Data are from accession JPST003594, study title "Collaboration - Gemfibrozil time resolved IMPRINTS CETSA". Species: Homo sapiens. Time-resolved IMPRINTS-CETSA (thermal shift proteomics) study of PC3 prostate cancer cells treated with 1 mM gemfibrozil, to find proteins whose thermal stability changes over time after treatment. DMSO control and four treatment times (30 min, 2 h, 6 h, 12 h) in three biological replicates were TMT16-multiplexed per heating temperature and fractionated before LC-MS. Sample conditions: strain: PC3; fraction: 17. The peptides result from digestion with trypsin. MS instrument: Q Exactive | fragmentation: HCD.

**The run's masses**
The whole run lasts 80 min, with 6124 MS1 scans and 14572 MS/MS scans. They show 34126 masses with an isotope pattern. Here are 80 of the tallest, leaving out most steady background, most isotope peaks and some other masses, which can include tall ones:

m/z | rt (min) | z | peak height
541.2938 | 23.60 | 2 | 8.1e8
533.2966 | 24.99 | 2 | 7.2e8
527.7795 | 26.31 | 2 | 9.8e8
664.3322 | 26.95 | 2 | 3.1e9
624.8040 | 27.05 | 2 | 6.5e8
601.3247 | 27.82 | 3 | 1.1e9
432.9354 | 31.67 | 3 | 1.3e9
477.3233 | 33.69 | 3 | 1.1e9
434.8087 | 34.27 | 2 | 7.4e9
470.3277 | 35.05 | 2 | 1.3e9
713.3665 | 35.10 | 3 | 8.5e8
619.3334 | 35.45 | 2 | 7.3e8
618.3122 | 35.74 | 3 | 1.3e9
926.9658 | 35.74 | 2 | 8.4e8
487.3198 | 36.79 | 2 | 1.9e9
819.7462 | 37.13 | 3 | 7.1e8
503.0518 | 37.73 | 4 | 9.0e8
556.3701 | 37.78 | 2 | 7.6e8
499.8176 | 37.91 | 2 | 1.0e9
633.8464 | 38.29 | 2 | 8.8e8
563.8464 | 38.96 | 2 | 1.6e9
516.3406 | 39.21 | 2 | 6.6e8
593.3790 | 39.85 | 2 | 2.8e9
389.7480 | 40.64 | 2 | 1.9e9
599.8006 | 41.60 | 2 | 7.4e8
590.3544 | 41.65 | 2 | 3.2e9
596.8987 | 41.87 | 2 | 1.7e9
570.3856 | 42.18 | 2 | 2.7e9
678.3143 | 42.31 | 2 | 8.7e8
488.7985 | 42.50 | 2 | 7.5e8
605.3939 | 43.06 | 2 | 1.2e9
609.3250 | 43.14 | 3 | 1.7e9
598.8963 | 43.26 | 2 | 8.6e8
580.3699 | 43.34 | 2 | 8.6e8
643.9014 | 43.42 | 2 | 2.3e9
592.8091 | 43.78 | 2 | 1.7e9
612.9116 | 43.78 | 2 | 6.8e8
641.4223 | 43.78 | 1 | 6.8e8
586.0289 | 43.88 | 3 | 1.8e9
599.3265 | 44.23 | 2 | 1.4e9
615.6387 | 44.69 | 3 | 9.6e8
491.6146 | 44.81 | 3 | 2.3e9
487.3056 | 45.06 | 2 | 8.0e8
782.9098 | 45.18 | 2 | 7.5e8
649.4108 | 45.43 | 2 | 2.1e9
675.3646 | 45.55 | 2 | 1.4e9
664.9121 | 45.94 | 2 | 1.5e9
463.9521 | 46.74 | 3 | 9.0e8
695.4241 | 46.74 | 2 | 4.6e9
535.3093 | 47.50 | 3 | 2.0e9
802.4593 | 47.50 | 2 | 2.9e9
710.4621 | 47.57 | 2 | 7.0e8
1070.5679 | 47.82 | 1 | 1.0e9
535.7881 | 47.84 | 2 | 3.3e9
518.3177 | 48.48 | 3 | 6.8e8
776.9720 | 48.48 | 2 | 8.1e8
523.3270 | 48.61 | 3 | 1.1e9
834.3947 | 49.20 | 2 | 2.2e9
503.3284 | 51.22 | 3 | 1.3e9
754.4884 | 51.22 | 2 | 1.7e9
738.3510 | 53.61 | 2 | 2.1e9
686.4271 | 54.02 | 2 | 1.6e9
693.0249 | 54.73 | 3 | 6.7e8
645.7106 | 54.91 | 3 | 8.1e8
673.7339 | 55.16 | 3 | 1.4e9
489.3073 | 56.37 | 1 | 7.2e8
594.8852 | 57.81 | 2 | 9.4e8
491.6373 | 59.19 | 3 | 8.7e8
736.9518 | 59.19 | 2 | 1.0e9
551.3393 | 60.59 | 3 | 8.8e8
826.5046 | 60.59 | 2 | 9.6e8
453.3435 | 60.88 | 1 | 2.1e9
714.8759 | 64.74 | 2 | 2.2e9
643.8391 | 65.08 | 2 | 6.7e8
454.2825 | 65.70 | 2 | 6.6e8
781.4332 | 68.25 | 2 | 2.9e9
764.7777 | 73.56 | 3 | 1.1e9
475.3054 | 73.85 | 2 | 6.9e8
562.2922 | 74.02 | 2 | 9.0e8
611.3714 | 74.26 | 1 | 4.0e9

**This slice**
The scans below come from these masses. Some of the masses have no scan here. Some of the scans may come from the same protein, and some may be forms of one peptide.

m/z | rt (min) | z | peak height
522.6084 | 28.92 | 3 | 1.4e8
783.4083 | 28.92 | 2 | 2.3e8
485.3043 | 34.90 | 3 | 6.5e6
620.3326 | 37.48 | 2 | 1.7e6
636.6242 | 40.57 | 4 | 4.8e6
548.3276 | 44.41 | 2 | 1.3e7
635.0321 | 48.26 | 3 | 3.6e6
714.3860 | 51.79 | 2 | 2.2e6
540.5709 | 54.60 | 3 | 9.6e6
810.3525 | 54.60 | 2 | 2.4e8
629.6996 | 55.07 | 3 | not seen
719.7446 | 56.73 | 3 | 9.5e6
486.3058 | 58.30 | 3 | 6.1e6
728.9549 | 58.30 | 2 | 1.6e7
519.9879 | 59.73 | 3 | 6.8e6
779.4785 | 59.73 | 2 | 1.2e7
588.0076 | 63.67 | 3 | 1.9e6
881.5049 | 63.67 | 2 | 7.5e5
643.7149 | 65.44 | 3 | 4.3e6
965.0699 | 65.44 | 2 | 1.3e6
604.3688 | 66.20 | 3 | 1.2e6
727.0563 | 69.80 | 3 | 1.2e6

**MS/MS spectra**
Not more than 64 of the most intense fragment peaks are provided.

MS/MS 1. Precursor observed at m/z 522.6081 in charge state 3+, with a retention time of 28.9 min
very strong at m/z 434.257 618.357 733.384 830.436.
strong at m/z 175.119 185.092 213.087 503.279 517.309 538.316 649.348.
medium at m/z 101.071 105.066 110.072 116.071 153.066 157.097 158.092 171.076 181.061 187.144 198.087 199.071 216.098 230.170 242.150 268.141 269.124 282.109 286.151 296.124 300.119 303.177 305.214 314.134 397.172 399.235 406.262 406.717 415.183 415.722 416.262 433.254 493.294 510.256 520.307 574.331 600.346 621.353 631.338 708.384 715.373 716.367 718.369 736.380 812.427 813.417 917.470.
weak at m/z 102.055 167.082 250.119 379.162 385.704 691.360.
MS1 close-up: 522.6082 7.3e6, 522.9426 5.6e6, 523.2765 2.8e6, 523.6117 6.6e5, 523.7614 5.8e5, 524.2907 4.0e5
Interpretation: [TMTpro]-ESQSPDTTIQR, probability 99%
Identified fragments: 101.07: immonium Q; 102.06: immonium E; 157.10: internal SP-28; 158.09: y1-17; 167.08: internal SP-18; 175.12: y1; 185.09: internal SP; 198.09: internal SQ-18; 213.09: internal PD; 216.10: internal SQ; 242.15: internal IQ; 282.11: internal SPD-18; 286.15: y2-17; 296.12: internal PDT-18; 300.12: internal SPD; 303.18: y2; 305.21: tag ion; 314.13: internal PDT; 399.24: y3-17; 406.26: a1; 406.72: y7-18^2; 415.18: internal PDTT; 415.72: y7^2; 416.26: y3; 434.26: b1; 493.29: a2; 503.28: b2-18; 517.31: y4; 600.35: y5-18; 618.36: y5; 621.35: a3; 631.34: b3-18; 649.35: b3; 708.38: a4; 715.37: y6-18; 718.37: b4-18; 733.38: y6; 736.38: b4; 812.43: y7-18; 813.42: y7-17; 830.44: y7; 917.47: y8

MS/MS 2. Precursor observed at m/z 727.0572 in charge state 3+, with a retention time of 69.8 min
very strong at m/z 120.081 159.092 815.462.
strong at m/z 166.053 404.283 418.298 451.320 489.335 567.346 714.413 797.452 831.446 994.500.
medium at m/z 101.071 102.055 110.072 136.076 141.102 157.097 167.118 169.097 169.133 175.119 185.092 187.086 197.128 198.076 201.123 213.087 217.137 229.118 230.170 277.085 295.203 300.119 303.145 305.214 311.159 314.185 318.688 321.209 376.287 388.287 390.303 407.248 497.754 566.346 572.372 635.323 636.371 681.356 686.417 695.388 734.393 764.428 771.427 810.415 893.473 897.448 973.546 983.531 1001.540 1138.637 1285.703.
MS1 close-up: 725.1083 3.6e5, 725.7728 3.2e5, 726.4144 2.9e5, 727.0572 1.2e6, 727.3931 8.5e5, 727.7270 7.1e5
Interpretation: [TMTpro]-VYFTWLAPSDEDK[TMTpro], probability 99%
Identified fragments: 102.06: immonium E; 120.08: immonium F; 136.08: immonium Y; 141.10: internal AP-28; 157.10: internal PS-28; 159.09: immonium W; 169.10: internal AP; 185.09: internal PS; 300.12: internal PSD; 305.21: tag ion; 376.29: a1; 404.28: b1; 451.32: y1; 497.75: y6^2; 566.35: y2; 567.35: b2; 686.42: a3; 695.39: y3; 714.41: b3; 797.45: b4-18; 810.42: y4; 815.46: b4; 897.45: y5; 973.55: a5; 983.53: b5-18; 994.50: y6; 1001.54: b5

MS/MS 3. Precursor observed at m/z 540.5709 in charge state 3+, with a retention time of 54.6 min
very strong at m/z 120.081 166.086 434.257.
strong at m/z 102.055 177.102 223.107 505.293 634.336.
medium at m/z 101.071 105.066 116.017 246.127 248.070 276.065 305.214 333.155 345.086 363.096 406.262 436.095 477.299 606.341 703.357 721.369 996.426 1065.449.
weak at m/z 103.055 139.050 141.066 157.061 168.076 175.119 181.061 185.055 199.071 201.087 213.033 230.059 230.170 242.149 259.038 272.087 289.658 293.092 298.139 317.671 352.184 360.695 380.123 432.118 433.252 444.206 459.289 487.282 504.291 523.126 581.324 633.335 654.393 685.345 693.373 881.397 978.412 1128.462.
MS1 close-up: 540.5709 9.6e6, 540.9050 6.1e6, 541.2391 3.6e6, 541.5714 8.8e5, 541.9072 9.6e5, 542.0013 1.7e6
Interpretation: [TMTpro]-EAESC[Carbamidomethyl]DC[Carbamidomethyl]LQGF, probability 99%
Identified fragments: 101.07: immonium Q; 102.06: immonium E; 120.08: immonium F; 166.09: y1; 201.09: internal AE; 223.11: y2; 230.06: internal SC[Carbamidomethyl]-18; 242.15: internal LQ; 248.07: internal SC[Carbamidomethyl]; 276.07: internal C[Carbamidomethyl]D; 305.21: tag ion; 333.16: y3-18; 345.09: internal SC[Carbamidomethyl]D-18; 363.10: internal SC[Carbamidomethyl]D; 406.26: a1; 434.26: b1; 436.10: internal C[Carbamidomethyl]DC[Carbamidomethyl]; 477.30: a2; 487.28: b2-18; 505.29: b2; 523.13: internal SC[Carbamidomethyl]DC[Carbamidomethyl]; 606.34: a3; 634.34: b3; 693.37: a4; 703.36: b4-18; 721.37: b4; 881.40: b5; 978.41: b6-18; 996.43: b6

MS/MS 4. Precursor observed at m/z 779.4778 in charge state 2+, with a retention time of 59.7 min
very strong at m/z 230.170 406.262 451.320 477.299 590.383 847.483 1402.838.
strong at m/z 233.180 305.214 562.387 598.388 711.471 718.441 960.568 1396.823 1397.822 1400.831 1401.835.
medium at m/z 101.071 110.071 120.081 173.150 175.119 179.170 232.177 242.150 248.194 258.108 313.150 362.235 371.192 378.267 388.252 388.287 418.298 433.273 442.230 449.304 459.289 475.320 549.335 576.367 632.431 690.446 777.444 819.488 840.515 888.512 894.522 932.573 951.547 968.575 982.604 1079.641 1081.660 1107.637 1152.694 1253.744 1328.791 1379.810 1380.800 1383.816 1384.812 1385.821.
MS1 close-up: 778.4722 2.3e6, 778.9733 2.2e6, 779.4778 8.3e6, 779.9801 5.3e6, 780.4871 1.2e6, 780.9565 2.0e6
Interpretation: [TMTpro]-TAIQELFK[TMTpro], probability 99%
Identified fragments: 101.07: immonium Q; 120.08: immonium F; 242.15: internal IQ; 258.11: internal QE; 305.21: tag ion; 371.19: internal IQE; 378.27: a1; 406.26: b1; 442.23: internal AIQE; 449.30: a2; 451.32: y1; 459.29: b2-18; 477.30: b2; 562.39: a3; 590.38: b3; 598.39: y2; 690.45: a4; 711.47: y3; 718.44: b4; 819.49: a5; 840.52: y4; 847.48: b5; 932.57: a6; 951.55: y5-17; 960.57: b6; 968.58: y5; 1079.64: a7; 1081.66: y6; 1107.64: b7; 1152.69: y7

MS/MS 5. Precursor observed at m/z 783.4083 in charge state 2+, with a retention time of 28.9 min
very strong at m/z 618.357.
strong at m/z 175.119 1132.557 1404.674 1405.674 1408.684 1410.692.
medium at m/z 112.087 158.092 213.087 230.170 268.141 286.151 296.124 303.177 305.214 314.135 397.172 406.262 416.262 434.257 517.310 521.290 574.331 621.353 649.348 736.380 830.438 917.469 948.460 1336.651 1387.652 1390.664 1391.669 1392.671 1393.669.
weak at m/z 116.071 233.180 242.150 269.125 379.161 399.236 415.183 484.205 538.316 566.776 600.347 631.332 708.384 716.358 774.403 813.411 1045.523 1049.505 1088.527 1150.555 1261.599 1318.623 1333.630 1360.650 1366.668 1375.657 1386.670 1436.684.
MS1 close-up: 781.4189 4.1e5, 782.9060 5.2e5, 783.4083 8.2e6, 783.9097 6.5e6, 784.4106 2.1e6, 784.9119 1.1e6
The same neutral mass as scan 1, in a different charge state and at about the same time. The peaks in common include that scan's b4, y1, y2, y3, y4, y5, y7 and y8.
Interpretation: [TMTpro]-ESQSPDTTIQR, probability 99%
Identified fragments: 112.09: immonium R-17; 158.09: y1-17; 175.12: y1; 213.09: internal PD; 242.15: internal IQ; 286.15: y2-17; 296.12: internal PDT-18; 303.18: y2; 305.21: tag ion; 314.14: internal PDT; 399.24: y3-17; 406.26: a1; 415.18: internal PDTT; 416.26: y3; 434.26: b1; 517.31: y4; 521.29: b2; 600.35: y5-18; 618.36: y5; 621.35: a3; 631.33: b3-18; 649.35: b3; 708.38: a4; 716.36: y6-17; 736.38: b4; 774.40: p-18^2; 813.41: y7-17; 830.44: y7; 917.47: y8; 948.46: b6; 1045.52: y9; 1049.51: b7; 1132.56: y10; 1150.56: b8

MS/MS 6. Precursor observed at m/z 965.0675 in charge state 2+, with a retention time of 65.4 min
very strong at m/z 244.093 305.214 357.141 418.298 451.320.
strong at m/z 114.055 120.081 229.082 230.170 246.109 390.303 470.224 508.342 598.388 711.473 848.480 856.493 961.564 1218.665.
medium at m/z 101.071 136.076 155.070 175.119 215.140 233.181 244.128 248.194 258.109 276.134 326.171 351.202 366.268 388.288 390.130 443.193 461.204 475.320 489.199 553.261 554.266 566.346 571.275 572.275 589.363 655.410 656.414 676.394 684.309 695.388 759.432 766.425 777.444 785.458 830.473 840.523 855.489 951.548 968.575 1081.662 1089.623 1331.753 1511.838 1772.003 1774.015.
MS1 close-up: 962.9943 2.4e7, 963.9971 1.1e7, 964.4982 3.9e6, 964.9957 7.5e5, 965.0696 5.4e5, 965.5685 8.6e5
Against scan 4, the neutral mass is about 371.18 Da heavier. Recurring here: that scan's y1, y2, y3, y4, y5 and y6. Moved by the same mass: scan 4's b1 to 777.44 (b5 here), b2 to 848.48 (b6 here), b3 to 961.56 (b7 here), b4 to 1089.62 (b8 here), b5 to 1218.67 (b9 here).
Interpretation: [TMTpro]-IGNSTAIQELFK[TMTpro], probability 99%
Identified fragments: 101.07: immonium Q; 120.08: immonium F; 305.21: tag ion; 390.30: a1; 418.30: b1; 451.32: y1; 475.32: b2; 589.36: b3; 598.39: y2; 676.39: b4; 711.47: y3; 759.43: b5-18; 777.44: b5; 830.47: b6-18; 840.52: y4; 848.48: b6; 951.55: y5-17; 961.56: b7; 968.58: y5; 1081.66: y6; 1089.62: b8; 1218.67: b9; 1331.75: b10; 1511.84: y11

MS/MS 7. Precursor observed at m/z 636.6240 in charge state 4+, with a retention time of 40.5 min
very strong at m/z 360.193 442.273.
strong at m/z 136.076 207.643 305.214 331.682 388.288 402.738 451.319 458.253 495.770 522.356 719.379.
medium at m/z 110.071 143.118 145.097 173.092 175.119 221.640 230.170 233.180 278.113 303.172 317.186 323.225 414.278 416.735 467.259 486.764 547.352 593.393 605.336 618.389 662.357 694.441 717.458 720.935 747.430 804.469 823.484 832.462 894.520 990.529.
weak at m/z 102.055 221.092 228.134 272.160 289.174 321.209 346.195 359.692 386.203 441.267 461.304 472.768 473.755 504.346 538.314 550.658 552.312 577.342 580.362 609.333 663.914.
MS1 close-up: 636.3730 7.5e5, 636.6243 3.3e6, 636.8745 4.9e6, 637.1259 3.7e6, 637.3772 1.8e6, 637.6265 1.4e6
Interpretation: [TMTpro]-HYGGLTGLNK[TMTpro]AETAAK[TMTpro], probability 99%
Identified fragments: 102.06: immonium E; 110.07: immonium H; 136.08: immonium Y; 145.10: internal TA-28; 173.09: internal TA; 221.09: internal YG; 221.64: b1^2; 228.13: internal LN; 272.16: internal GLT; 278.11: internal YGG; 303.17: b2^2; 305.21: tag ion; 331.68: b3^2; 360.19: b4^2; 386.20: internal TGLN; 414.28: a1; 416.74: b5^2; 442.27: b1; 451.32: y1; 458.25: b6-18^2; 467.26: b6^2; 486.76: b7-18^2; 495.77: b7^2; 504.35: y2-18; 522.36: y2; 547.35: internal NK[TMTpro]; 550.66: b10^3; 552.31: b8^2; 577.34: a2; 593.39: y3; 605.34: b2; 609.33: b9^2; 618.39: internal NK[TMTpro]A; 662.36: b3; 663.91: y7^2; 694.44: y4; 717.46: internal GLNK[TMTpro]; 719.38: b4; 720.94: y8^2; 747.43: internal NK[TMTpro]AE; 804.47: a5; 823.48: y5; 832.46: b5; 894.52: y6; 990.53: b7

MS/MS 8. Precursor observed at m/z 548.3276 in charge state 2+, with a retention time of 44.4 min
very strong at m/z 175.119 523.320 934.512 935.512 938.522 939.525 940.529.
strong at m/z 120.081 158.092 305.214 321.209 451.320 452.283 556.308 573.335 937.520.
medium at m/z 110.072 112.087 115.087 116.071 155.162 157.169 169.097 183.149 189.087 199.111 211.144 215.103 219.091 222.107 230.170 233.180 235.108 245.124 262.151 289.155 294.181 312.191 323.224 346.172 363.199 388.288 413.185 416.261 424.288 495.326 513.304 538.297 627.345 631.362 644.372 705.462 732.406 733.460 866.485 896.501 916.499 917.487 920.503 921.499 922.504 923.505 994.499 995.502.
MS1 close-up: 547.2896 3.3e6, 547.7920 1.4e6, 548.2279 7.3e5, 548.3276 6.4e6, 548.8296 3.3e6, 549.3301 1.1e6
Interpretation: [TMTpro]-FAPLTSR, probability 98%
Identified fragments: 112.09: immonium R-17; 120.08: immonium F; 158.09: y1-17; 175.12: y1; 245.12: y2-17; 262.15: y2; 294.18: internal PLT-18; 305.21: tag ion; 312.19: internal PLT; 346.17: y3-17; 363.20: y3; 424.29: a1; 452.28: b1; 495.33: a2; 523.32: b2; 556.31: y5-17; 573.34: y5; 627.35: y6-17; 644.37: y6; 705.46: a4; 733.46: b4

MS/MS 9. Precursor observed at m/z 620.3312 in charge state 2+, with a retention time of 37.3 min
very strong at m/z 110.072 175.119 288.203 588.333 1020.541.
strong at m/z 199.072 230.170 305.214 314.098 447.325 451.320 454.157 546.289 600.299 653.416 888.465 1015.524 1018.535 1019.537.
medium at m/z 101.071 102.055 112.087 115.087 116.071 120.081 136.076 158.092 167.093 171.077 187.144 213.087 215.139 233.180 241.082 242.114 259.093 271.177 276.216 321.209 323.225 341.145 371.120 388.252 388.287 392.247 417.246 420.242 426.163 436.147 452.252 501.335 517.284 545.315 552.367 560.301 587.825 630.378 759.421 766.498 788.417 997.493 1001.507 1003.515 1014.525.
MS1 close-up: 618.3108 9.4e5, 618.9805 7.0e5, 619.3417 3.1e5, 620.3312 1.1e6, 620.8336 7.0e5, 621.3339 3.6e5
Interpretation: [TMTpro]-LM[Oxidation]EEELR, probability 85%; else [TMTpro]-M[Oxidation]LEEELR, probability 10%
These differ by one swap of neighbours.
Identified fragments for the first candidate: 102.06: immonium E; 112.09: immonium R-17; 158.09: y1-17; 175.12: y1; 271.18: y2-17; 288.20: y2; 305.21: tag ion; 417.25: y3; 501.34: b2-64; 546.29: y4; 588.33: p-64^2; 630.38: b3-64; 759.42: b4-64; 888.47: b5-64

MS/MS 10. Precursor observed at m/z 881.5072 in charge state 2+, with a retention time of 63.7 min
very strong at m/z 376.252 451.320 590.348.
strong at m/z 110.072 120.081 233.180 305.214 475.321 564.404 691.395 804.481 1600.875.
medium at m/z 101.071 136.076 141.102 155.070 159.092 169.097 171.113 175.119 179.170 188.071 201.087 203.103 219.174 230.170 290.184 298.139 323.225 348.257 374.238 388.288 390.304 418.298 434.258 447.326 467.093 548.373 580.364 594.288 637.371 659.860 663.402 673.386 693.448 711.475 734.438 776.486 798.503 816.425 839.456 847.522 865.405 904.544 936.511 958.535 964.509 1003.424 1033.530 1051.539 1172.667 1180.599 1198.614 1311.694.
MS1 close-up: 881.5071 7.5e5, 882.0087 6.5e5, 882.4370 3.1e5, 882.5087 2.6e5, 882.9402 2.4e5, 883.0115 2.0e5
Interpretation: [TMTpro]-AVDTIC[Carbamidomethyl]SFLK[TMTpro], probability 99%
Identified fragments: 120.08: immonium F; 305.21: tag ion; 348.26: a1; 376.25: b1; 447.33: a2; 451.32: y1; 475.32: b2; 564.40: y2; 590.35: b3; 663.40: a4; 673.39: b4-18; 691.40: b4; 711.48: y3; 776.49: a5; 798.50: y4; 804.48: b5; 936.51: a6; 958.54: y5; 964.51: b6; 1033.53: b7-18; 1051.54: b7; 1172.67: y7; 1180.60: b8-18; 1198.61: b8; 1311.69: b9

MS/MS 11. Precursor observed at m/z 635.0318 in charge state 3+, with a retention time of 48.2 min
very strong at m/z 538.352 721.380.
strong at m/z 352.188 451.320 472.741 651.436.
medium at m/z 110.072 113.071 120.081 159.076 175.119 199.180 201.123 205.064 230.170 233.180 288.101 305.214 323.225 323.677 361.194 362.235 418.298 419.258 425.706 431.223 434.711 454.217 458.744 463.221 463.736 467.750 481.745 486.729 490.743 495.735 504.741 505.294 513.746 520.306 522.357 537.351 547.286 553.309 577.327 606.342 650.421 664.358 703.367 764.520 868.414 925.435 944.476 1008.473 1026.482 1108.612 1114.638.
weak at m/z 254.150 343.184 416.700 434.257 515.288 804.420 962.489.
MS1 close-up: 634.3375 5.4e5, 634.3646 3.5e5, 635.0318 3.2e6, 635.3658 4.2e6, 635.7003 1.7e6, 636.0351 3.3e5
Interpretation: [TMTpro]-GGTGSGM[Oxidation]GTLLISK[TMTpro], probability 50%; else [TMTpro]-GGTGSGM[Oxidation]GTLLLSK[TMTpro], probability 50%
Mass alone cannot separate the I and L versions.
Identified fragments for the first candidate: 159.08: internal GT; 201.12: internal IS; 205.06: internal GM[Oxidation]; 305.21: tag ion; 362.24: b1; 419.26: b2; 451.32: y1; 520.31: b3; 538.35: y2; 577.33: b4; 651.44: y3; 664.36: b5; 703.37: b6-18; 721.38: b6; 764.52: y4; 804.42: b7-64; 868.41: b7; 925.44: b8; 962.49: b9-64; 1008.47: b9-18; 1026.48: b9

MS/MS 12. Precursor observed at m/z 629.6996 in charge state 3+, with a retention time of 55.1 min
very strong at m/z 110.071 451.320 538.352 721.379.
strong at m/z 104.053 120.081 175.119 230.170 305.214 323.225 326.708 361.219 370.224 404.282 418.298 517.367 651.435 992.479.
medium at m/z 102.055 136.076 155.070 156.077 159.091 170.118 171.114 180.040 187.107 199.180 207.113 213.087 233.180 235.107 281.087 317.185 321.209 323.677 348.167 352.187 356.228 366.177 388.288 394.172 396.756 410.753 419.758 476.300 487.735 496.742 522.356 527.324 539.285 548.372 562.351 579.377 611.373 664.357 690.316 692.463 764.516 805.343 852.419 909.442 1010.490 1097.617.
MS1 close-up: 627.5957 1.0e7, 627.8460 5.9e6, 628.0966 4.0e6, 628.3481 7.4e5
Interpretation: [TMTpro]-GGTGSGMGTLLISK[TMTpro], probability 50%; else [TMTpro]-GGTGSGMGTLLLSK[TMTpro], probability 50%
Mass alone cannot separate the I and L versions.
Identified fragments for the first candidate: 104.05: immonium M; 305.21: tag ion; 451.32: y1; 538.35: y2; 651.44: y3; 664.36: b5; 721.38: b6; 764.52: y4; 852.42: b7; 909.44: b8; 992.48: b9-18; 1010.49: b9

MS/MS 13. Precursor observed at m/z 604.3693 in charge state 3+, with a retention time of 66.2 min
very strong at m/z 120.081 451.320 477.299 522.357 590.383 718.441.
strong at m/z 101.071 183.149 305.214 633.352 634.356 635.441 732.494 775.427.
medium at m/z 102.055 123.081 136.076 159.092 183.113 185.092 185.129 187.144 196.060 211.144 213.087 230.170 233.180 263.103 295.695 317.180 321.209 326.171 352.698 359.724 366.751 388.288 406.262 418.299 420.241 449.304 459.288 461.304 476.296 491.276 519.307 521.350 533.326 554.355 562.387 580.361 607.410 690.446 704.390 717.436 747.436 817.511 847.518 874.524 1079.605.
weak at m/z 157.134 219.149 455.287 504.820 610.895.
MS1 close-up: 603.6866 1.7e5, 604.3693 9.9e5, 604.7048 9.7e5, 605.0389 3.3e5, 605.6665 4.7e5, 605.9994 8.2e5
Interpretation: [TMTpro]-TALQVFDPLAK[TMTpro], probability 99%
Identified fragments: 101.07: immonium Q; 120.08: immonium F; 157.13: internal AL-28; 183.15: internal PL-28; 185.09: internal DP-28; 185.13: internal AL; 211.14: internal PL; 213.09: internal DP; 263.10: internal FD; 305.21: tag ion; 326.17: internal DPL; 366.75: y4^2; 406.26: b1; 449.30: a2; 451.32: y1; 459.29: b2-18; 477.30: b2; 522.36: y2; 562.39: a3; 590.38: b3; 635.44: y3; 690.45: a4; 718.44: b4; 732.49: y4; 817.51: b5; 847.52: y5; 1079.61: b7

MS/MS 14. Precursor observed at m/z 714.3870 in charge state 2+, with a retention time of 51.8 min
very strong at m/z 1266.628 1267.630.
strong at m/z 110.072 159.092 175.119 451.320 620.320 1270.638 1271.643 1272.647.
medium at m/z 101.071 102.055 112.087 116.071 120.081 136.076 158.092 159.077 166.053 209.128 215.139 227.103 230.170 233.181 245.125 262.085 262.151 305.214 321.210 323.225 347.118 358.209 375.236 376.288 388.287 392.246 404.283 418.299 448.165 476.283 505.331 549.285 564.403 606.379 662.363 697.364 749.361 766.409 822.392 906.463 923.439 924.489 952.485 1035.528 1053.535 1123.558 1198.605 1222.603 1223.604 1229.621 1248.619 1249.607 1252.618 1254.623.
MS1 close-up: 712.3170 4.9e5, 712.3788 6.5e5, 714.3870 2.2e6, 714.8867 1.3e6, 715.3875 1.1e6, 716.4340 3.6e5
Interpretation: [TMTpro]-SITC[Carbamidomethyl]WTLSR, probability 99%
Identified fragments: 112.09: immonium R-17; 158.09: y1-17; 159.09: immonium W; 175.12: y1; 245.13: y2-17; 262.15: y2; 305.21: tag ion; 358.21: y3-17; 375.24: y3; 392.25: b1; 448.17: internal TC[Carbamidomethyl]W; 476.28: y4; 505.33: b2; 606.38: b3; 662.36: y5; 766.41: b4; 822.39: y6; 923.44: y7; 924.49: a5; 952.49: b5; 1035.53: b6-18; 1053.54: b6

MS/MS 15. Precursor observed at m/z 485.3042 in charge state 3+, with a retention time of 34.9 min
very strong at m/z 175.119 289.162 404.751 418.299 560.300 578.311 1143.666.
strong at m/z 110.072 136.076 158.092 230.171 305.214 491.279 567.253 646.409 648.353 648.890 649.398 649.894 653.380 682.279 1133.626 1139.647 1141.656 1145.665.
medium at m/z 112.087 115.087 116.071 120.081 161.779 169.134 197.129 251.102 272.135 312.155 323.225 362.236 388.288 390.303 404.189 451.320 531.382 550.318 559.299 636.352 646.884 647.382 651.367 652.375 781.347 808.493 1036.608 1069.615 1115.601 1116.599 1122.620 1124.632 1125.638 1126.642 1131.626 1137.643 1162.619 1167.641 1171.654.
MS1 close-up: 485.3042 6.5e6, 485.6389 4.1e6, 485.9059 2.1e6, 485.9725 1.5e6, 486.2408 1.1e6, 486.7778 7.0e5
Interpretation: [TMTpro]-ILDSNK[TMTpro]R, probability 80%
Identified fragments: 112.09: immonium R-17; 158.09: y1-17; 175.12: y1; 305.21: tag ion; 390.30: a1; 404.75: y4^2; 418.30: b1; 531.38: b2; 646.41: b3; 808.49: y4; 1036.61: y6

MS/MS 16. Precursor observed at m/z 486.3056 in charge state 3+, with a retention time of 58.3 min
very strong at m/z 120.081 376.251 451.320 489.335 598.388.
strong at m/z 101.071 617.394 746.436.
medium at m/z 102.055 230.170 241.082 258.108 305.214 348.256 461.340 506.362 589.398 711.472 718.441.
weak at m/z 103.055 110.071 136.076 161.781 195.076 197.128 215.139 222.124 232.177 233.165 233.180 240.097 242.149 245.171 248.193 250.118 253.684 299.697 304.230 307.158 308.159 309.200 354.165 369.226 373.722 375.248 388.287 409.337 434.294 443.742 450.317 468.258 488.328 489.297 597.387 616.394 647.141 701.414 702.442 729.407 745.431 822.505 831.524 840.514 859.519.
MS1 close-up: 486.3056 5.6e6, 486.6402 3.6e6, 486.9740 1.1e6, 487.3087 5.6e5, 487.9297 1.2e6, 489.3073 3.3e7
Relative to scan 4, the neutral mass is about 101.05 Da lighter. Shared peaks include scan 4's y1, y2, y3 and y4. Moved by the same mass: scan 4's b2 to 376.25 (b1 here), b3 to 489.34 (b2 here), b4 to 617.39 (b3 here), b5 to 746.44 (b4 here), b6 to 859.52 (b5 here).
Interpretation: [TMTpro]-AIQELFK[TMTpro], probability 99%
Identified fragments: 101.07: immonium Q; 102.06: immonium E; 120.08: immonium F; 240.10: internal QE-18; 242.15: internal IQ; 258.11: internal QE; 299.70: y2^2; 305.21: tag ion; 348.26: a1; 376.25: b1; 434.29: y1-17; 451.32: y1; 461.34: a2; 489.34: b2; 589.40: a3; 598.39: y2; 617.39: b3; 711.47: y3; 718.44: a4; 729.41: b4-17; 746.44: b4; 822.51: y4-18; 831.52: a5; 840.51: y4; 859.52: b5

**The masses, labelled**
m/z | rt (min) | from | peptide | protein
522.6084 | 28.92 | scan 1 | [TMTpro]-ESQSPDTTIQR | TNPO1
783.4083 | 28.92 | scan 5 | [TMTpro]-ESQSPDTTIQR | TNPO1
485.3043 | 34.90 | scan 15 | [TMTpro]-ILDSNK[TMTpro]R (uncertain) | TNPO1, if the peptide is right
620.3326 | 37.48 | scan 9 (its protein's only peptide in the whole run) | [TMTpro]-LM[Oxidation]EEELR | CGNL1 (rests on one peptide)
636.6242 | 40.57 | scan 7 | [TMTpro]-HYGGLTGLNK[TMTpro]AETAAK[TMTpro] | PGAM1 (or a close relative)
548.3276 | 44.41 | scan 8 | [TMTpro]-FAPLTSR | TUBB (or a close relative)
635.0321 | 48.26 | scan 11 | [TMTpro]-GGTGSGM[Oxidation]GTLLISK[TMTpro] (I or L uncertain) | TUBB (or a close relative)
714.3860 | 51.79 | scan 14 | [TMTpro]-SITC[Carbamidomethyl]WTLSR | TNPO1
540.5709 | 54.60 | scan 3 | [TMTpro]-EAESC[Carbamidomethyl]DC[Carbamidomethyl]LQGF | TUBB (or a close relative)
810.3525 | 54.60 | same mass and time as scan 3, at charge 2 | [TMTpro]-EAESC[Carbamidomethyl]DC[Carbamidomethyl]LQGF | TUBB (or a close relative)
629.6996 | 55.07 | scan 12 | [TMTpro]-GGTGSGMGTLLISK[TMTpro] (I or L uncertain) | TUBB (or a close relative)
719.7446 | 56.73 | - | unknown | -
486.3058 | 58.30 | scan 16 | [TMTpro]-AIQELFK[TMTpro] | TUBB (or a close relative)
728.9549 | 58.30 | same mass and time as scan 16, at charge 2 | [TMTpro]-AIQELFK[TMTpro] | TUBB (or a close relative)
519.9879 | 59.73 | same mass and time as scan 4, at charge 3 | [TMTpro]-TAIQELFK[TMTpro] | TUBB (or a close relative)
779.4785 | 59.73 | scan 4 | [TMTpro]-TAIQELFK[TMTpro] | TUBB (or a close relative)
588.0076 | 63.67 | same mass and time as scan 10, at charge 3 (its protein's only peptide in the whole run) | [TMTpro]-AVDTIC[Carbamidomethyl]SFLK[TMTpro] | OAS3 (rests on one peptide)
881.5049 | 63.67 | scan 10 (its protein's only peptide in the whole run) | [TMTpro]-AVDTIC[Carbamidomethyl]SFLK[TMTpro] | OAS3 (rests on one peptide)
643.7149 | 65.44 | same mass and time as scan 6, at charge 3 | [TMTpro]-IGNSTAIQELFK[TMTpro] | TUBB (or a close relative)
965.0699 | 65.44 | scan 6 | [TMTpro]-IGNSTAIQELFK[TMTpro] | TUBB (or a close relative)
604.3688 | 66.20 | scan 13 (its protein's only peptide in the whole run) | [TMTpro]-TALQVFDPLAK[TMTpro] | SYNJ2 (rests on one peptide)
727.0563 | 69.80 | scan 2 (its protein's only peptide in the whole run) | [TMTpro]-VYFTWLAPSDEDK[TMTpro] | B3GLCT (rests on one peptide)

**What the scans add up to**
- Scans 1, 5 and 14: 2 peptides of Transportin-1 (TNPO1, Q92973). These scans cover residues 29-39 and 464-472 of its 898 residues. Scan 15 may belong here too.
- Scans 3, 4, 6, 8, 11, 12 and 16: 6 peptides of Tubulin beta chain (TUBB, P07437). These scans cover residues 123-133, 141-154, 270-276 and 368-379 of its 444 residues. Each could also come from a close relative.